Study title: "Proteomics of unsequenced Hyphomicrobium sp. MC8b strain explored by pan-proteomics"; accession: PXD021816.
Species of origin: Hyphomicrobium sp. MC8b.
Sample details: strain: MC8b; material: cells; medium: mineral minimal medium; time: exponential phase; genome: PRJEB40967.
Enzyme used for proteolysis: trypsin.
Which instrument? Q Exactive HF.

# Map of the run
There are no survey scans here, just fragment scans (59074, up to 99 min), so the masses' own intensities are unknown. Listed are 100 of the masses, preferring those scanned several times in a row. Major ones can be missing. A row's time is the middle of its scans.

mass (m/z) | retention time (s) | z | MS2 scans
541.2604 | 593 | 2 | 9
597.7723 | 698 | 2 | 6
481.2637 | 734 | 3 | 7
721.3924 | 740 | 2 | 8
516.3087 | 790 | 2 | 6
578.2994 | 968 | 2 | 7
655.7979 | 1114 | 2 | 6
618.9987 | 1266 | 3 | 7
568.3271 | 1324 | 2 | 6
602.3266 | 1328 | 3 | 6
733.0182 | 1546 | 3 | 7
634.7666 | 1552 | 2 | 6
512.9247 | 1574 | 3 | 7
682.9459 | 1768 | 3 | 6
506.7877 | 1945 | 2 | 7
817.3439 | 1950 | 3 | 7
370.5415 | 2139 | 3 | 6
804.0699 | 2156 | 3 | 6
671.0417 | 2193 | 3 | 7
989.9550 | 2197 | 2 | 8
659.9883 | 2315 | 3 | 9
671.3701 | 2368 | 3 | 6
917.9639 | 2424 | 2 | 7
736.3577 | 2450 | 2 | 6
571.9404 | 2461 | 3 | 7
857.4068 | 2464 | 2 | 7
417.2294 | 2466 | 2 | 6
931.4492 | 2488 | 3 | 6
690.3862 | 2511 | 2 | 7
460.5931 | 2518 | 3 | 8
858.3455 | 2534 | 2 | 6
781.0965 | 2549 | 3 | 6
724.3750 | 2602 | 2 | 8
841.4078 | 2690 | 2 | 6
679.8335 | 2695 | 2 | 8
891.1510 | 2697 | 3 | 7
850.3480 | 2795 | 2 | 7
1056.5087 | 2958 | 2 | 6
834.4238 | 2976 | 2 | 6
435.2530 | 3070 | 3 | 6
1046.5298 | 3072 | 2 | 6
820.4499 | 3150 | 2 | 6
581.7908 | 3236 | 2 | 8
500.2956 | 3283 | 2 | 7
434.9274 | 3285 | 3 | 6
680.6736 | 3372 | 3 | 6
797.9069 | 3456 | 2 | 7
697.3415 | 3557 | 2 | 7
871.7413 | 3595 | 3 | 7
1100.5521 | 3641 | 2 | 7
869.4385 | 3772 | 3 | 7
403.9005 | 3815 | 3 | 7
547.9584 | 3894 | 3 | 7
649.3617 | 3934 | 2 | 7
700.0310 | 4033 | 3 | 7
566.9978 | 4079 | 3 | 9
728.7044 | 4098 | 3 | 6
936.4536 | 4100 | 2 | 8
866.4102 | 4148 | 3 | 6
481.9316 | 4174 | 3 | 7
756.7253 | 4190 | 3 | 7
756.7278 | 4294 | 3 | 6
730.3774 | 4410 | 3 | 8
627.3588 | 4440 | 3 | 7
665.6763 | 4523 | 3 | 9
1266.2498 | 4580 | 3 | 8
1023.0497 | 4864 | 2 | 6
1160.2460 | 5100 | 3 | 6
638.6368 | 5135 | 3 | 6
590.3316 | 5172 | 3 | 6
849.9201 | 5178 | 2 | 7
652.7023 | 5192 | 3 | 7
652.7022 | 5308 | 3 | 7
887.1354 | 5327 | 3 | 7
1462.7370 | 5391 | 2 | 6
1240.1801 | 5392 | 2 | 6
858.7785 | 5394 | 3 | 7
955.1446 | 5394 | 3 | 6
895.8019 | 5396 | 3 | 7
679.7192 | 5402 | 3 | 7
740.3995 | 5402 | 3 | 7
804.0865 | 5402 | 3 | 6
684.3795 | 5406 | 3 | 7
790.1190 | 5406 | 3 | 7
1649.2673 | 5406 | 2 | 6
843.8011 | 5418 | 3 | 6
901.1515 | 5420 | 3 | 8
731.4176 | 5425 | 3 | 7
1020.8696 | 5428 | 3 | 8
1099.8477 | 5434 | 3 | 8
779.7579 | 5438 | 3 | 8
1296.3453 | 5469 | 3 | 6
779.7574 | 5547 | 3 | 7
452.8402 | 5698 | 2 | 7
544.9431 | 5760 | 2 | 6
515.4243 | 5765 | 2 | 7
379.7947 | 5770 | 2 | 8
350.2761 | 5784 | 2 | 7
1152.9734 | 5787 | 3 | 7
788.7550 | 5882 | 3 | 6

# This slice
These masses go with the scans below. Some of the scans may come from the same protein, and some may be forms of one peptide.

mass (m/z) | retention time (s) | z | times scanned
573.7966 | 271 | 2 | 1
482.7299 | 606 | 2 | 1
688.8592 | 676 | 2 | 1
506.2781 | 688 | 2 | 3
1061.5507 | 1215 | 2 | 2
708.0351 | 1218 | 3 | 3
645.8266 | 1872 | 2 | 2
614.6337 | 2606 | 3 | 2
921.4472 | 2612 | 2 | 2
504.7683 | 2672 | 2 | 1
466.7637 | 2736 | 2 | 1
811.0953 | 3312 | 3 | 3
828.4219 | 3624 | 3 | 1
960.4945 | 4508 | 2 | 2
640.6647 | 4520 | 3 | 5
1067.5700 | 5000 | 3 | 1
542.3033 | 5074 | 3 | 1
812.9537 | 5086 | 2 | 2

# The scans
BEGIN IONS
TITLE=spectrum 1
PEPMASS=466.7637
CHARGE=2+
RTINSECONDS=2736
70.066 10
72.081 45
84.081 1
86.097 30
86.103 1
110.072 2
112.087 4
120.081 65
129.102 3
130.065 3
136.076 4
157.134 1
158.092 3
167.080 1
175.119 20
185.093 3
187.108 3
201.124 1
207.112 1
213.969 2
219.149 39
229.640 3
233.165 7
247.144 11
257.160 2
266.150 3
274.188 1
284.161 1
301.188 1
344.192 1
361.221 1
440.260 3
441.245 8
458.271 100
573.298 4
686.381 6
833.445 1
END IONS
Best hit: VFIDPSVR
Estimated probability: 0.99
Competing matches: none in contention
Assignments:
ion	m/z
P immonium	70.066
V immonium	72.081
L/I immonium	86.097
R-NH3 immonium	112.087
F immonium	120.081
y1-NH3	158.092
int(PS-H2O)	167.080
y1	175.119
int(PS)	185.093
int(SV)	187.108
a2	219.149
y4 2+	229.640
b2	247.144
y2-NH3	257.160
int(PSV-H2O)	266.150
y2	274.188
int(PSV)	284.161
y3-NH3	344.192
y3	361.221
y4-H2O	440.260
y4-NH3	441.245
y4	458.271
y5	573.298
y6	686.381
y7	833.445

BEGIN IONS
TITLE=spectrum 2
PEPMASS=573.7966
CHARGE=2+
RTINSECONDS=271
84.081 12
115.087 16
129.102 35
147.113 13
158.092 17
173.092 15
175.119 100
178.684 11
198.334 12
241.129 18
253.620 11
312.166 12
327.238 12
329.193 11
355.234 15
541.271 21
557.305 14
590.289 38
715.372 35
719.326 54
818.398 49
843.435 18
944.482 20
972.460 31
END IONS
Best hit: ATRVESAQER
Estimated probability: 0.99
Competing matches: none in contention
Assignments:
ion	m/z
y1-NH3	158.092
b2	173.092
y1	175.119
b3-NH3	312.166
b3	329.193
b5	557.305
y5	590.289
b7	715.372
y6	719.326
y7	818.398
b8	843.435

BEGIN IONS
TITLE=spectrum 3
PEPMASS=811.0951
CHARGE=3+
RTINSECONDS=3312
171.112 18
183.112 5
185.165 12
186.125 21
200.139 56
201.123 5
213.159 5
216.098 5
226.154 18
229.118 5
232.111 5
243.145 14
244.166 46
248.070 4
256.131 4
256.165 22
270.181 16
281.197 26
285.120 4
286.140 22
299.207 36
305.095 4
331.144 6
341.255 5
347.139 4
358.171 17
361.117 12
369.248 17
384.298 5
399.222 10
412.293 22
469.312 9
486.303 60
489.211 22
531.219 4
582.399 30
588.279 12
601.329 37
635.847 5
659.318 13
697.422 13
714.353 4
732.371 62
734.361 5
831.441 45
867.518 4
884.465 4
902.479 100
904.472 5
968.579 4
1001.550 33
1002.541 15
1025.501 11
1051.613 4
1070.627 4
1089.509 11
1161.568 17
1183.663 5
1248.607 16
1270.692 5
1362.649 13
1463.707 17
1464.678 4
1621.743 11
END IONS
Best hit: not identified

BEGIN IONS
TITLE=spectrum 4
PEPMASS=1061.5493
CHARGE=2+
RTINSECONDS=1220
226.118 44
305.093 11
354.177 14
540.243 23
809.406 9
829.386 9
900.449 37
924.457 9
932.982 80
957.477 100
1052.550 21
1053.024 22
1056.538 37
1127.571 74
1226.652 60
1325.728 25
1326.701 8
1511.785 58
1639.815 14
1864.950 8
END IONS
Best hit: EKPQQGEVVAVGPGARDEAGK
Estimated probability: 0.99
Competing matches: none in contention
Assignments:
ion	m/z
int(PQ)	226.118
int(PQQ)	354.177
int(PQQGE)	540.243
y9	900.449
b18 2+	924.457
y19 2+	932.982
y10	957.477
prec-H2O 2+	1052.550
prec-NH3 2+	1053.024
y11	1056.538
y12	1127.571
y13	1226.652
y14	1325.728
y16	1511.785
y17	1639.815
y19	1864.950

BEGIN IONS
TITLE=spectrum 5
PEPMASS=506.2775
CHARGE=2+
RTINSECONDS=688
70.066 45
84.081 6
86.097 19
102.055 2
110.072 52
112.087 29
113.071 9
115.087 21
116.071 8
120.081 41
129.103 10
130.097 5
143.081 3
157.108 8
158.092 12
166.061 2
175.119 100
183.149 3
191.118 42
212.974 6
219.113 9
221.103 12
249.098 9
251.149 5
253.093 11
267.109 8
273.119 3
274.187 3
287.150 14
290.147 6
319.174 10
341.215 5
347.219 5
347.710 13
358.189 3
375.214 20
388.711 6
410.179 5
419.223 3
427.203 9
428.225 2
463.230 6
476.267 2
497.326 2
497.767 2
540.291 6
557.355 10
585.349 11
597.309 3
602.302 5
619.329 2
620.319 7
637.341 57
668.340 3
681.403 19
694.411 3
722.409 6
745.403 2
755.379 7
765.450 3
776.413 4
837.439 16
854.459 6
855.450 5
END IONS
Best hit: AFRPLHDR
Estimated probability: 0.99
Competing matches: none in contention
Assignments:
ion	m/z
P immonium	70.066
L/I immonium	86.097
H immonium	110.072
R-NH3 immonium	112.087
F immonium	120.081
y1-H2O	157.108
y1-NH3	158.092
y1	175.119
a2	191.118
b2	219.113
int(LH)	251.149
int(HD)	253.093
y2-NH3	273.119
y2	290.147
y5 2+	319.174
a3	347.219
b3-NH3	358.189
b3	375.214
y6-NH3 2+	388.711
y3-NH3	410.179
b7 2+	419.223
y3	427.203
int(PLHD)	463.230
prec-NH3 2+	497.767
y4	540.291
a5	557.355
b5	585.349
y5-H2O	619.329
y5-NH3	620.319
y5	637.341
a6	694.411
b6	722.409
y6-NH3	776.413
b7	837.439

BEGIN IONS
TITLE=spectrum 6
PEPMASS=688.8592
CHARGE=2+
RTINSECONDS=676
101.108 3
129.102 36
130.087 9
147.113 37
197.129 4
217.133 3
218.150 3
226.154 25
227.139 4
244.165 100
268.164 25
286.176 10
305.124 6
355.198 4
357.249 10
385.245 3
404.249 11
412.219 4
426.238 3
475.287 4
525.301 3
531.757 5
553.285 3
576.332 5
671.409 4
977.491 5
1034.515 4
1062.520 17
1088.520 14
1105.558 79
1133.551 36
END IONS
Best hit: none found

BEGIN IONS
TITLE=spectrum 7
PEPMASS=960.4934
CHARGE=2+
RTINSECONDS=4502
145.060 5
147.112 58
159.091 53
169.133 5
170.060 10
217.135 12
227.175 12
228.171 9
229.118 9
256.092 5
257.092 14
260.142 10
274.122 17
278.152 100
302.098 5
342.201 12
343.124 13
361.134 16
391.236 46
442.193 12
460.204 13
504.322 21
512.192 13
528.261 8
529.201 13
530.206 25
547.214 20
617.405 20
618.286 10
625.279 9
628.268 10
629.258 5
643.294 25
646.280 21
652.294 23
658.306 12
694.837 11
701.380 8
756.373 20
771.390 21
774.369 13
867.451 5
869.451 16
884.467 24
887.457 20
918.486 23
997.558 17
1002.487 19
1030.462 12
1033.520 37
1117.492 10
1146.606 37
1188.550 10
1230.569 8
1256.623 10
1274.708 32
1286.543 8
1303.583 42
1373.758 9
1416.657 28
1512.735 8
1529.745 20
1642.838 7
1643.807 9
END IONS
Best hit: WSGSEVKIDGEDLLIMK
Estimated probability: 0.99
Competing matches: none in contention
Assignments:
ion	m/z
int(SG)	145.060
y1	147.112
W immonium	159.091
int(LL)	227.175
int(VK)	228.171
int(EV)	229.118
y2-H2O	260.142
b2	274.122
y2	278.152
int(DGE)	302.098
int(DLL)	342.201
int(SGSE)	361.134
y3	391.236
y4	504.322
b5-H2O	529.201
b5	547.214
y5	617.405
a6	618.286
b6-H2O	628.268
b12-H2O 2+	643.294
b6	646.280
b12 2+	652.294
b7-H2O	756.373
b7	774.369
y16 2+	867.451
b8-H2O	869.451
b8	887.457
y8	918.486
b9	1002.487
y9	1033.520
y10	1146.606
b11	1188.550
y11	1274.708
b12-NH3	1286.543
b12	1303.583
y12	1373.758
b13	1416.657
b14-NH3	1512.735
b14	1529.745
b15	1642.838

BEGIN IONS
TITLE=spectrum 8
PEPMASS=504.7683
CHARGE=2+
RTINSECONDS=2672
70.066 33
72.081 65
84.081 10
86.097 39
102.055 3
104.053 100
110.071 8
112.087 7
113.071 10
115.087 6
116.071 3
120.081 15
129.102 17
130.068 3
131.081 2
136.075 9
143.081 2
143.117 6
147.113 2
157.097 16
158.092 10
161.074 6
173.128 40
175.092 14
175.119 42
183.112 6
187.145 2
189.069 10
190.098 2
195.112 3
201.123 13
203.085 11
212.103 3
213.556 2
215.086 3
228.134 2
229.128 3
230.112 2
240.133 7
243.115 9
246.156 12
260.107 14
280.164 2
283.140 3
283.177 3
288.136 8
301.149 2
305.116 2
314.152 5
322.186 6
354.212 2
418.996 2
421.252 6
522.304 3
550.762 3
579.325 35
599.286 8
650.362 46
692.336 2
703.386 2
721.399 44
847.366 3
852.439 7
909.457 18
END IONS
Best hit: VGMAAGTVFR
Estimated probability: 0.99
Competing matches: none in contention
Assignments:
ion	m/z
V immonium	72.081
M immonium	104.053
R-NH3 immonium	112.087
int(AA-CO)	115.087
F immonium	120.081
a2	129.102
int(AA)	143.081
b2	157.097
y1-NH3	158.092
int(GM-CO)	161.074
int(TV-CO)	173.128
int(MA-CO)	175.092
y1	175.119
int(TV-H2O)	183.112
int(GM)	189.069
int(TV)	201.123
int(MA)	203.085
int(AGT-H2O)	212.103
int(AGT)	230.112
int(GMA)	260.107
b3	288.136
int(AAGT)	301.149
y2	322.186
y3	421.252
y4	522.304
y5	579.325
y6	650.362
y7-H2O	703.386
y7	721.399
y8	852.439
y9	909.457

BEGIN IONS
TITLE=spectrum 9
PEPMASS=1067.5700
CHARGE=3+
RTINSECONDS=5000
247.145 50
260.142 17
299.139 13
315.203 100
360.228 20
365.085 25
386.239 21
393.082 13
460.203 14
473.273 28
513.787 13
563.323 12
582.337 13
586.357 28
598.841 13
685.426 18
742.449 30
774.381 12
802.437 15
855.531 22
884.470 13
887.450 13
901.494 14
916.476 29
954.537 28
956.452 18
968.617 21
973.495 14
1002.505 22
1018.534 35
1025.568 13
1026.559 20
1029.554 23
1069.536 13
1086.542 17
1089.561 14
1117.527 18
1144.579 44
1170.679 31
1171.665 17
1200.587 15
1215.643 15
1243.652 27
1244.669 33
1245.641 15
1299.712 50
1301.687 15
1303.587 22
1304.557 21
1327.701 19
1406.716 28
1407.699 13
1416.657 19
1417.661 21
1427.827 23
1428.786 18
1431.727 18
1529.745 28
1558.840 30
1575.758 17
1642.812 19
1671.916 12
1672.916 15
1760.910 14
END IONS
Compared with scan 7, the neutral mass is about 1280.72 Da heavier. The peaks in common include scan 7's b7, b8, b9, b12, b13, b14 and b15. Moved by the same mass: scan 7's y1 to 1427.827 (y14 here), y2 to 1558.840 (y15 here).
Best hit: WSGSEVKIDGEDLLIMKESDILGVLSAPAK
Estimated probability: 0.90
Competing matches: none in contention
Assignments:
ion	m/z
y3	315.203
y4	386.239
int(KESD)	460.203
y5	473.273
y6	586.357
y7	685.426
y8	742.449
b7	774.381
y9	855.531
b8	887.450
y10	968.617
b9	1002.505
y12	1170.679
y13	1299.712
b12	1303.587
b13	1416.657
b13 13C	1417.661
y14	1427.827
b14	1529.745
y15	1558.840
b15	1642.812
y16	1671.916
y16 13C	1672.916

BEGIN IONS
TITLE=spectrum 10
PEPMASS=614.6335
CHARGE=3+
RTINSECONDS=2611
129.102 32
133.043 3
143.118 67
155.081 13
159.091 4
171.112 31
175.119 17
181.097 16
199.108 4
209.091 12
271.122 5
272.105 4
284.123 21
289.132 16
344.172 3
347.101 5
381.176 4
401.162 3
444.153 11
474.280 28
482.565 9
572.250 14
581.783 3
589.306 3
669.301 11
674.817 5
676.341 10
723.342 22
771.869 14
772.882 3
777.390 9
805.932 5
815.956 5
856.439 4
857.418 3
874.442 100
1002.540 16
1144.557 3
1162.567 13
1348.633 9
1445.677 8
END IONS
Best hit: AVEPPGEC[Carbamidomethyl]KPTSEVWR
Estimated probability: 0.99
Competing matches: none in contention
Assignments:
ion	m/z
C(cam) immonium	133.043
a2	143.118
int(PG)	155.081
W immonium	159.091
b2	171.112
y1	175.119
int(PT-H2O)	181.097
int(PT)	199.108
int(PGE)	284.123
int(C[Carbamidomethyl]K)	289.132
y2-NH3	344.172
int(GEC[Carbamidomethyl])	347.101
int(EPPG)	381.176
int(PGEC[Carbamidomethyl])	444.153
int(PGEC[Carbamidomethyl]K)	572.250
y9 2+	581.783
y4	589.306
int(PPGEC[Carbamidomethyl]K)	669.301
y11 2+	674.817
y5	676.341
y12 2+	723.342
y13 2+	771.869
y6	777.390
y7-H2O	856.439
y7-NH3	857.418
y7	874.442
y8	1002.540
y9-H2O	1144.557
y9	1162.567
y11	1348.633
y12	1445.677

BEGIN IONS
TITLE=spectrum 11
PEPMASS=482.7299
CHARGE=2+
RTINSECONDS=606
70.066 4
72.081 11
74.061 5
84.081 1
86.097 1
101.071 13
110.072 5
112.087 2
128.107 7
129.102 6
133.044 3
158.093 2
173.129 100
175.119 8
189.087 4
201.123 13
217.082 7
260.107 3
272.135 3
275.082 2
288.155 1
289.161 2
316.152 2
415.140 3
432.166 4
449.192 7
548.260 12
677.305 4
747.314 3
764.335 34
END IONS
Best hit: TVSEVC[Carbamidomethyl]NR
Estimated probability: 0.99
Competing matches: none in contention
Assignments:
ion	m/z
V immonium	72.081
a1	74.061
R-NH3 immonium	112.087
C(cam) immonium	133.044
y1-NH3	158.093
a2	173.129
y1	175.119
int(SE-CO)	189.087
b2	201.123
int(SE)	217.082
int(VC[Carbamidomethyl])	260.107
y2-NH3	272.135
int(C[Carbamidomethyl]N)	275.082
b3	288.155
y2	289.161
int(VSE)	316.152
y3-NH3	432.166
y3	449.192
y4	548.260
y5	677.305
y6-NH3	747.314
y6	764.335

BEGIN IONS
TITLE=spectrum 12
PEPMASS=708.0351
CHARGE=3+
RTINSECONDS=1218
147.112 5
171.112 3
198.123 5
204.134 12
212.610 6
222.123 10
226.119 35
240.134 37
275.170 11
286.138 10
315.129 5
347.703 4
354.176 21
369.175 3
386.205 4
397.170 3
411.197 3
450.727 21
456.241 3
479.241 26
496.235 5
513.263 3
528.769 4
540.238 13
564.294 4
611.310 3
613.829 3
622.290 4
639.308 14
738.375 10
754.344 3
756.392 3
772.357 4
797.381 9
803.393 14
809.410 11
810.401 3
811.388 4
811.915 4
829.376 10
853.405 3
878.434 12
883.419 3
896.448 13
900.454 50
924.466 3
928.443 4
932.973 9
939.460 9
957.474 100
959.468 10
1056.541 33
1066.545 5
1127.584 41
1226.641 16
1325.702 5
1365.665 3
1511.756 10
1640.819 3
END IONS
The same neutral mass as scan 4, in a different charge state and at about the same time. Shared peaks include that scan's y9, y10, y11, y12, y13, y14, y16 and y19 2+.
Best hit: EKPQQGEVVAVGPGARDEAGK
Estimated probability: 0.99
Competing matches: none in contention
Assignments:
ion	m/z
y1	147.112
int(VA)	171.112
int(PQ-CO)	198.123
y2	204.134
int(PQ)	226.119
b2-H2O	240.134
y3	275.170
int(GEV)	286.138
int(QGE)	315.129
int(PQQ)	354.176
y4-H2O	386.205
int(PQQG)	411.197
y9 2+	450.727
y10 2+	479.241
y11 2+	528.769
int(PQQGE)	540.238
y12 2+	564.294
b5	611.310
y13 2+	613.829
int(PQQGEV)	639.308
y16 2+	756.392
b7	797.381
y8	803.393
y17-NH3 2+	811.915
b8-H2O	878.434
y9-NH3	883.419
b8	896.448
y9	900.454
b18 2+	924.466
y19 2+	932.973
y10-H2O	939.460
y10	957.474
y11	1056.541
b10	1066.545
y12	1127.584
y13	1226.641
y14	1325.702
y16	1511.756

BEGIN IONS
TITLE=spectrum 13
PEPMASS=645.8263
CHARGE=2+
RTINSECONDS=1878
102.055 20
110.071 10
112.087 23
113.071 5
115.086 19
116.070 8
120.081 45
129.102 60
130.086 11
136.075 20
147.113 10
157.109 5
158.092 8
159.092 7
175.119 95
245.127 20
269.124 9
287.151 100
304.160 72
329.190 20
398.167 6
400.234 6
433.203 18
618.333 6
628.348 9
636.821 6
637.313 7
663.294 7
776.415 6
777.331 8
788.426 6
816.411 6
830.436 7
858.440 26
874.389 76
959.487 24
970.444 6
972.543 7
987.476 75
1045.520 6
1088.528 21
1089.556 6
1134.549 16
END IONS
Best hit: unknown

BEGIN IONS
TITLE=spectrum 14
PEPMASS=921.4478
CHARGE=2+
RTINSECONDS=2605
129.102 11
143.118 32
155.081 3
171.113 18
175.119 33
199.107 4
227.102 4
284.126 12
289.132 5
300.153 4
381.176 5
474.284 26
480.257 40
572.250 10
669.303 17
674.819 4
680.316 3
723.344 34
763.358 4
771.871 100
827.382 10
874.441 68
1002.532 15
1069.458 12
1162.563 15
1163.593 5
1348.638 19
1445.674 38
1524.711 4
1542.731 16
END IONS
The same neutral mass as scan 10, in a different charge state and at about the same time. Recurring here: scan 10's y7, y8, y9, y11, y11 2+, y12, y12 2+ and y13 2+.
Best hit: AVEPPGEC[Carbamidomethyl]KPTSEVWR
Estimated probability: 0.99
Competing matches: none in contention
Assignments:
ion	m/z
a2	143.118
int(PG)	155.081
b2	171.113
y1	175.119
int(PT)	199.107
int(EP)	227.102
int(PGE)	284.126
int(C[Carbamidomethyl]K)	289.132
b3	300.153
int(EPPG)	381.176
int(PGEC[Carbamidomethyl]K)	572.250
int(PPGEC[Carbamidomethyl]K)	669.303
y11 2+	674.819
b7	680.316
y12 2+	723.344
y13-NH3 2+	763.358
y13 2+	771.871
y14-H2O 2+	827.382
y7	874.441
y8	1002.532
y9	1162.563
y11	1348.638
y12	1445.674
y13-H2O	1524.711
y13	1542.731

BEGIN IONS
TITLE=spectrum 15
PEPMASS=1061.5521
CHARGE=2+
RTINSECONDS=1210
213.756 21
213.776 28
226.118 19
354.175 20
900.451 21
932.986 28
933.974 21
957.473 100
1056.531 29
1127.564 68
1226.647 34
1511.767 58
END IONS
The same precursor as scan 4 and at about the same time. Shared peaks include that scan's y9, y10, y11, y12, y13, y16 and y19 2+.
Best hit: EKPQQGEVVAVGPGARDEAGK
Estimated probability: 0.90
Competing matches: none in contention
Assignments:
ion	m/z
int(PQ)	226.118
int(PQQ)	354.175
y9	900.451
y19 2+	932.986
y10	957.473
y11	1056.531
y12	1127.564
y13	1226.647
y16	1511.767

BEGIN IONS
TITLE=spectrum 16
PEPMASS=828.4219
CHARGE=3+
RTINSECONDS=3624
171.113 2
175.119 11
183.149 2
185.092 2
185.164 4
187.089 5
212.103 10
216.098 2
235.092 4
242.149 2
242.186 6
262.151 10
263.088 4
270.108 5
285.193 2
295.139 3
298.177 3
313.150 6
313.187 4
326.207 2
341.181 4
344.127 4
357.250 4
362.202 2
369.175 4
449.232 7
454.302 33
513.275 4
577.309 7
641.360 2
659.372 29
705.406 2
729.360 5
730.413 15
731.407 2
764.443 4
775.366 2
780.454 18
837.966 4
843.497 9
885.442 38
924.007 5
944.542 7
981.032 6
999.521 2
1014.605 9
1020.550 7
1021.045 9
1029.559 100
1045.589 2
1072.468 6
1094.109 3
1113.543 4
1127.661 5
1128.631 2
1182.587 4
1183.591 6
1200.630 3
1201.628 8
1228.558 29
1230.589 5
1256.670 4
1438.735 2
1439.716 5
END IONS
Best hit: unassigned

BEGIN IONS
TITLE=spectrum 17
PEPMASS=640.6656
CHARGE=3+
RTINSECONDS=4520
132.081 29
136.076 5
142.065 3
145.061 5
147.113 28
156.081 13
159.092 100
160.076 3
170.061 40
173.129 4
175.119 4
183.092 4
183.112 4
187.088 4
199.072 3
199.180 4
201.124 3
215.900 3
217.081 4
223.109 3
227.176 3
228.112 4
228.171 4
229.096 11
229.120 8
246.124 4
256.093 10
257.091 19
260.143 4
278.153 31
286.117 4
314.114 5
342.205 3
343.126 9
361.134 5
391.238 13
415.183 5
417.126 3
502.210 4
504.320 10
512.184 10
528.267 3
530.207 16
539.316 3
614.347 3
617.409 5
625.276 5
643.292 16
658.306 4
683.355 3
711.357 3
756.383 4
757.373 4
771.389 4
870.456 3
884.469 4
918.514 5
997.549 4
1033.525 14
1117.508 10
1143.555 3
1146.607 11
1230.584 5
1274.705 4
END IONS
The same neutral mass as scan 7, in a different charge state and at about the same time. The peaks in common include scan 7's y1, y2, y3, y4, y5, y9, y10 and y11.
Best hit: WSGSEVKIDGEDLLIMK
Estimated probability: 0.99
Competing matches: none in contention
Assignments:
ion	m/z
int(SG)	145.061
y1	147.113
W immonium	159.092
int(SE-H2O)	199.072
int(LL-CO)	199.180
int(EV-CO)	201.124
int(SE)	217.081
int(LL)	227.176
int(VK)	228.171
int(EV)	229.120
a2	246.124
y2-H2O	260.143
y2	278.153
int(DLL)	342.205
int(SGSE)	361.134
y3	391.238
int(IDGE)	415.183
int(DGED)	417.126
y4	504.320
y5	617.409
b12-H2O 2+	643.292
y9	1033.525
y10	1146.607
y11	1274.705

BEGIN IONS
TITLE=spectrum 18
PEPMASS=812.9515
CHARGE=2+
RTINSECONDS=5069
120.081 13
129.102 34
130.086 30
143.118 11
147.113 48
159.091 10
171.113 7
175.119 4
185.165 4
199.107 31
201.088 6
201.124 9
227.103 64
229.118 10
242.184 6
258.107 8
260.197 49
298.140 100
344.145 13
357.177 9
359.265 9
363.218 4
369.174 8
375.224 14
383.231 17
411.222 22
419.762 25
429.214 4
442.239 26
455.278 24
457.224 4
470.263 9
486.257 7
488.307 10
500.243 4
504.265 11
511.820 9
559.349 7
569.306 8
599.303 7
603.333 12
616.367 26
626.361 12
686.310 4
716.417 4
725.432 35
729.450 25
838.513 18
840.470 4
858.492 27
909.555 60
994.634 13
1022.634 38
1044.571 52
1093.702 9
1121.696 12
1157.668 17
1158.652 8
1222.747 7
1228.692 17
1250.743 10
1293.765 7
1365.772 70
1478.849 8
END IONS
Best hit: VAPEALWELGAEVIK
Estimated probability: 0.99
Competing matches: none in contention
Assignments:
ion	m/z
y1-H2O	129.102
y1-NH3	130.086
a2	143.118
y1	147.113
W immonium	159.091
b2	171.113
y2-H2O	242.184
int(GAE)	258.107
y2	260.197
int(APE)	298.140
int(GAEV)	357.177
y3	359.265
int(APEA)	369.174
int(PEAL)	411.222
int(LWE)	429.214
y4	488.307
y5	559.349
y6	616.367
y7	729.450
y8	858.492
y9	1044.571
y11	1228.692

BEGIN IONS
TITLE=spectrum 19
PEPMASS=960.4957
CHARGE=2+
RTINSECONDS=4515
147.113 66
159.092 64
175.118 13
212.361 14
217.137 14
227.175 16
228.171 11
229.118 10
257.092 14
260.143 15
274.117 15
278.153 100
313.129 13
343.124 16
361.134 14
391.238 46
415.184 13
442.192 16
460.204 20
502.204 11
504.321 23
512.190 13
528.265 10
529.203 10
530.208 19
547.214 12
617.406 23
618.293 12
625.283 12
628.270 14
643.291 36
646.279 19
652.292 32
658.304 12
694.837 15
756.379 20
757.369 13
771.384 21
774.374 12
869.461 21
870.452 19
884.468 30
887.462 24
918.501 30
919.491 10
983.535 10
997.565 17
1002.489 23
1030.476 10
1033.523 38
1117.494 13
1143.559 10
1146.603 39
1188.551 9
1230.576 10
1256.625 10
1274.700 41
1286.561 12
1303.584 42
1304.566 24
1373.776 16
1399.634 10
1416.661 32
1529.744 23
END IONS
Same neutral mass as scan 17, in a different charge state and at about the same time. The peaks in common include scan 17's y1, y2, y3, y4, y5, y9, y10 and y11.
Best hit: WSGSEVKIDGEDLLIMK
Estimated probability: 0.99
Competing matches: none in contention
Assignments:
ion	m/z
y1	147.113
W immonium	159.092
int(LL)	227.175
int(VK)	228.171
int(EV)	229.118
y2-H2O	260.143
b2	274.117
y2	278.153
b3-H2O	313.129
int(SGSE)	361.134
y3	391.238
int(IDGE)	415.184
y4	504.321
b5-H2O	529.203
b5	547.214
y5	617.406
b6-H2O	628.270
b12-H2O 2+	643.291
b6	646.279
b12 2+	652.292
b7	774.374
b8	887.462
y8	918.501
b9	1002.489
y9	1033.523
y10	1146.603
b11	1188.551
y11	1274.700
b12-NH3	1286.561
b12	1303.584
y12	1373.776
b13-NH3	1399.634
b13	1416.661
b14	1529.744

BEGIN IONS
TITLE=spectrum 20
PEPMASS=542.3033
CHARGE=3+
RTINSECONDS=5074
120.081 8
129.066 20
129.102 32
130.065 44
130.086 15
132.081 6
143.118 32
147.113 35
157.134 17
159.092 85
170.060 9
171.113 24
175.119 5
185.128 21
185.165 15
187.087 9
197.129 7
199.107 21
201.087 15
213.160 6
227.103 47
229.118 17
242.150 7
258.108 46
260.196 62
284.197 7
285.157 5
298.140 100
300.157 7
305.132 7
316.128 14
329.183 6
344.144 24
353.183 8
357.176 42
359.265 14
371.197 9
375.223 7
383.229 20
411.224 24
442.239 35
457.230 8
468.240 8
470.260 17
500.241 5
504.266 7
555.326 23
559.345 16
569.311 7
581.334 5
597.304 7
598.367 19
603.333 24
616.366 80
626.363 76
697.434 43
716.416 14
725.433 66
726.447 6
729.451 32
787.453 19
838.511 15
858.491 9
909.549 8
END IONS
The same neutral mass as scan 18, in a different charge state and at about the same time. The peaks in common include that scan's b2, y1, y2, y3, y5, y6, y7 and y8.
Best hit: VAPEALWELGAEVIK
Estimated probability: 0.99
Competing matches: none in contention
Assignments:
ion	m/z
y1-H2O	129.102
y1-NH3	130.086
a2	143.118
y1	147.113
W immonium	159.092
b2	171.113
int(LGA)	242.150
int(GAE)	258.108
y2	260.196
int(APE)	298.140
int(ELG)	300.157
int(GAEV)	357.176
y3	359.265
int(PEAL)	411.224
b5	468.240
y5	559.345
b6	581.334
int(PEALW)	597.304
y6	616.366
y7	729.451
y8	858.491

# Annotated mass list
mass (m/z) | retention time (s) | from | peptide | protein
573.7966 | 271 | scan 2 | ATRVESAQER | glmM
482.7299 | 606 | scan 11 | TVSEVC[Carbamidomethyl]NR | a variant or close relative of glmM
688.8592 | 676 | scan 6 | unassigned | -
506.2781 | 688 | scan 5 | AFRPLHDR | a variant or close relative of groES
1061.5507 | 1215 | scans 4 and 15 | EKPQQGEVVAVGPGARDEAGK | groES
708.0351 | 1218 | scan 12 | EKPQQGEVVAVGPGARDEAGK | groES
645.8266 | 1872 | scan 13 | unassigned | -
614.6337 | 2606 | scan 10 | AVEPPGEC[Carbamidomethyl]KPTSEVWR | -
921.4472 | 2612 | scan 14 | AVEPPGEC[Carbamidomethyl]KPTSEVWR | -
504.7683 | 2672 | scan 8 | VGMAAGTVFR | glmM
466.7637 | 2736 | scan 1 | VFIDPSVR | Stringent starvation protein B (A0A1I7NPW4)
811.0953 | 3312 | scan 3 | unassigned | -
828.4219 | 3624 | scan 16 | unassigned | -
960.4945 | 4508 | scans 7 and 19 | WSGSEVKIDGEDLLIMK | groES
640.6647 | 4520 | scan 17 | WSGSEVKIDGEDLLIMK | groES
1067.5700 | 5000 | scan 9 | WSGSEVKIDGEDLLIMKESDILGVLSAPAK | groES
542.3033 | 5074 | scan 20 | VAPEALWELGAEVIK | glmM
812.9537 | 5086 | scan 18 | VAPEALWELGAEVIK | glmM

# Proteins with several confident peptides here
- Scans 2, 8, 11, 18 and 20: 4 peptides of Phosphoglucosamine mutase (glmM, N0BE55, Hyphomicrobium denitrificans) or of its close relatives.
- Scans 4, 5, 7, 9, 12, 15, 17 and 19: 4 peptides of Co-chaperonin GroES (groES, A0A1I7MY54, Hyphomicrobium facile) or of its close relatives.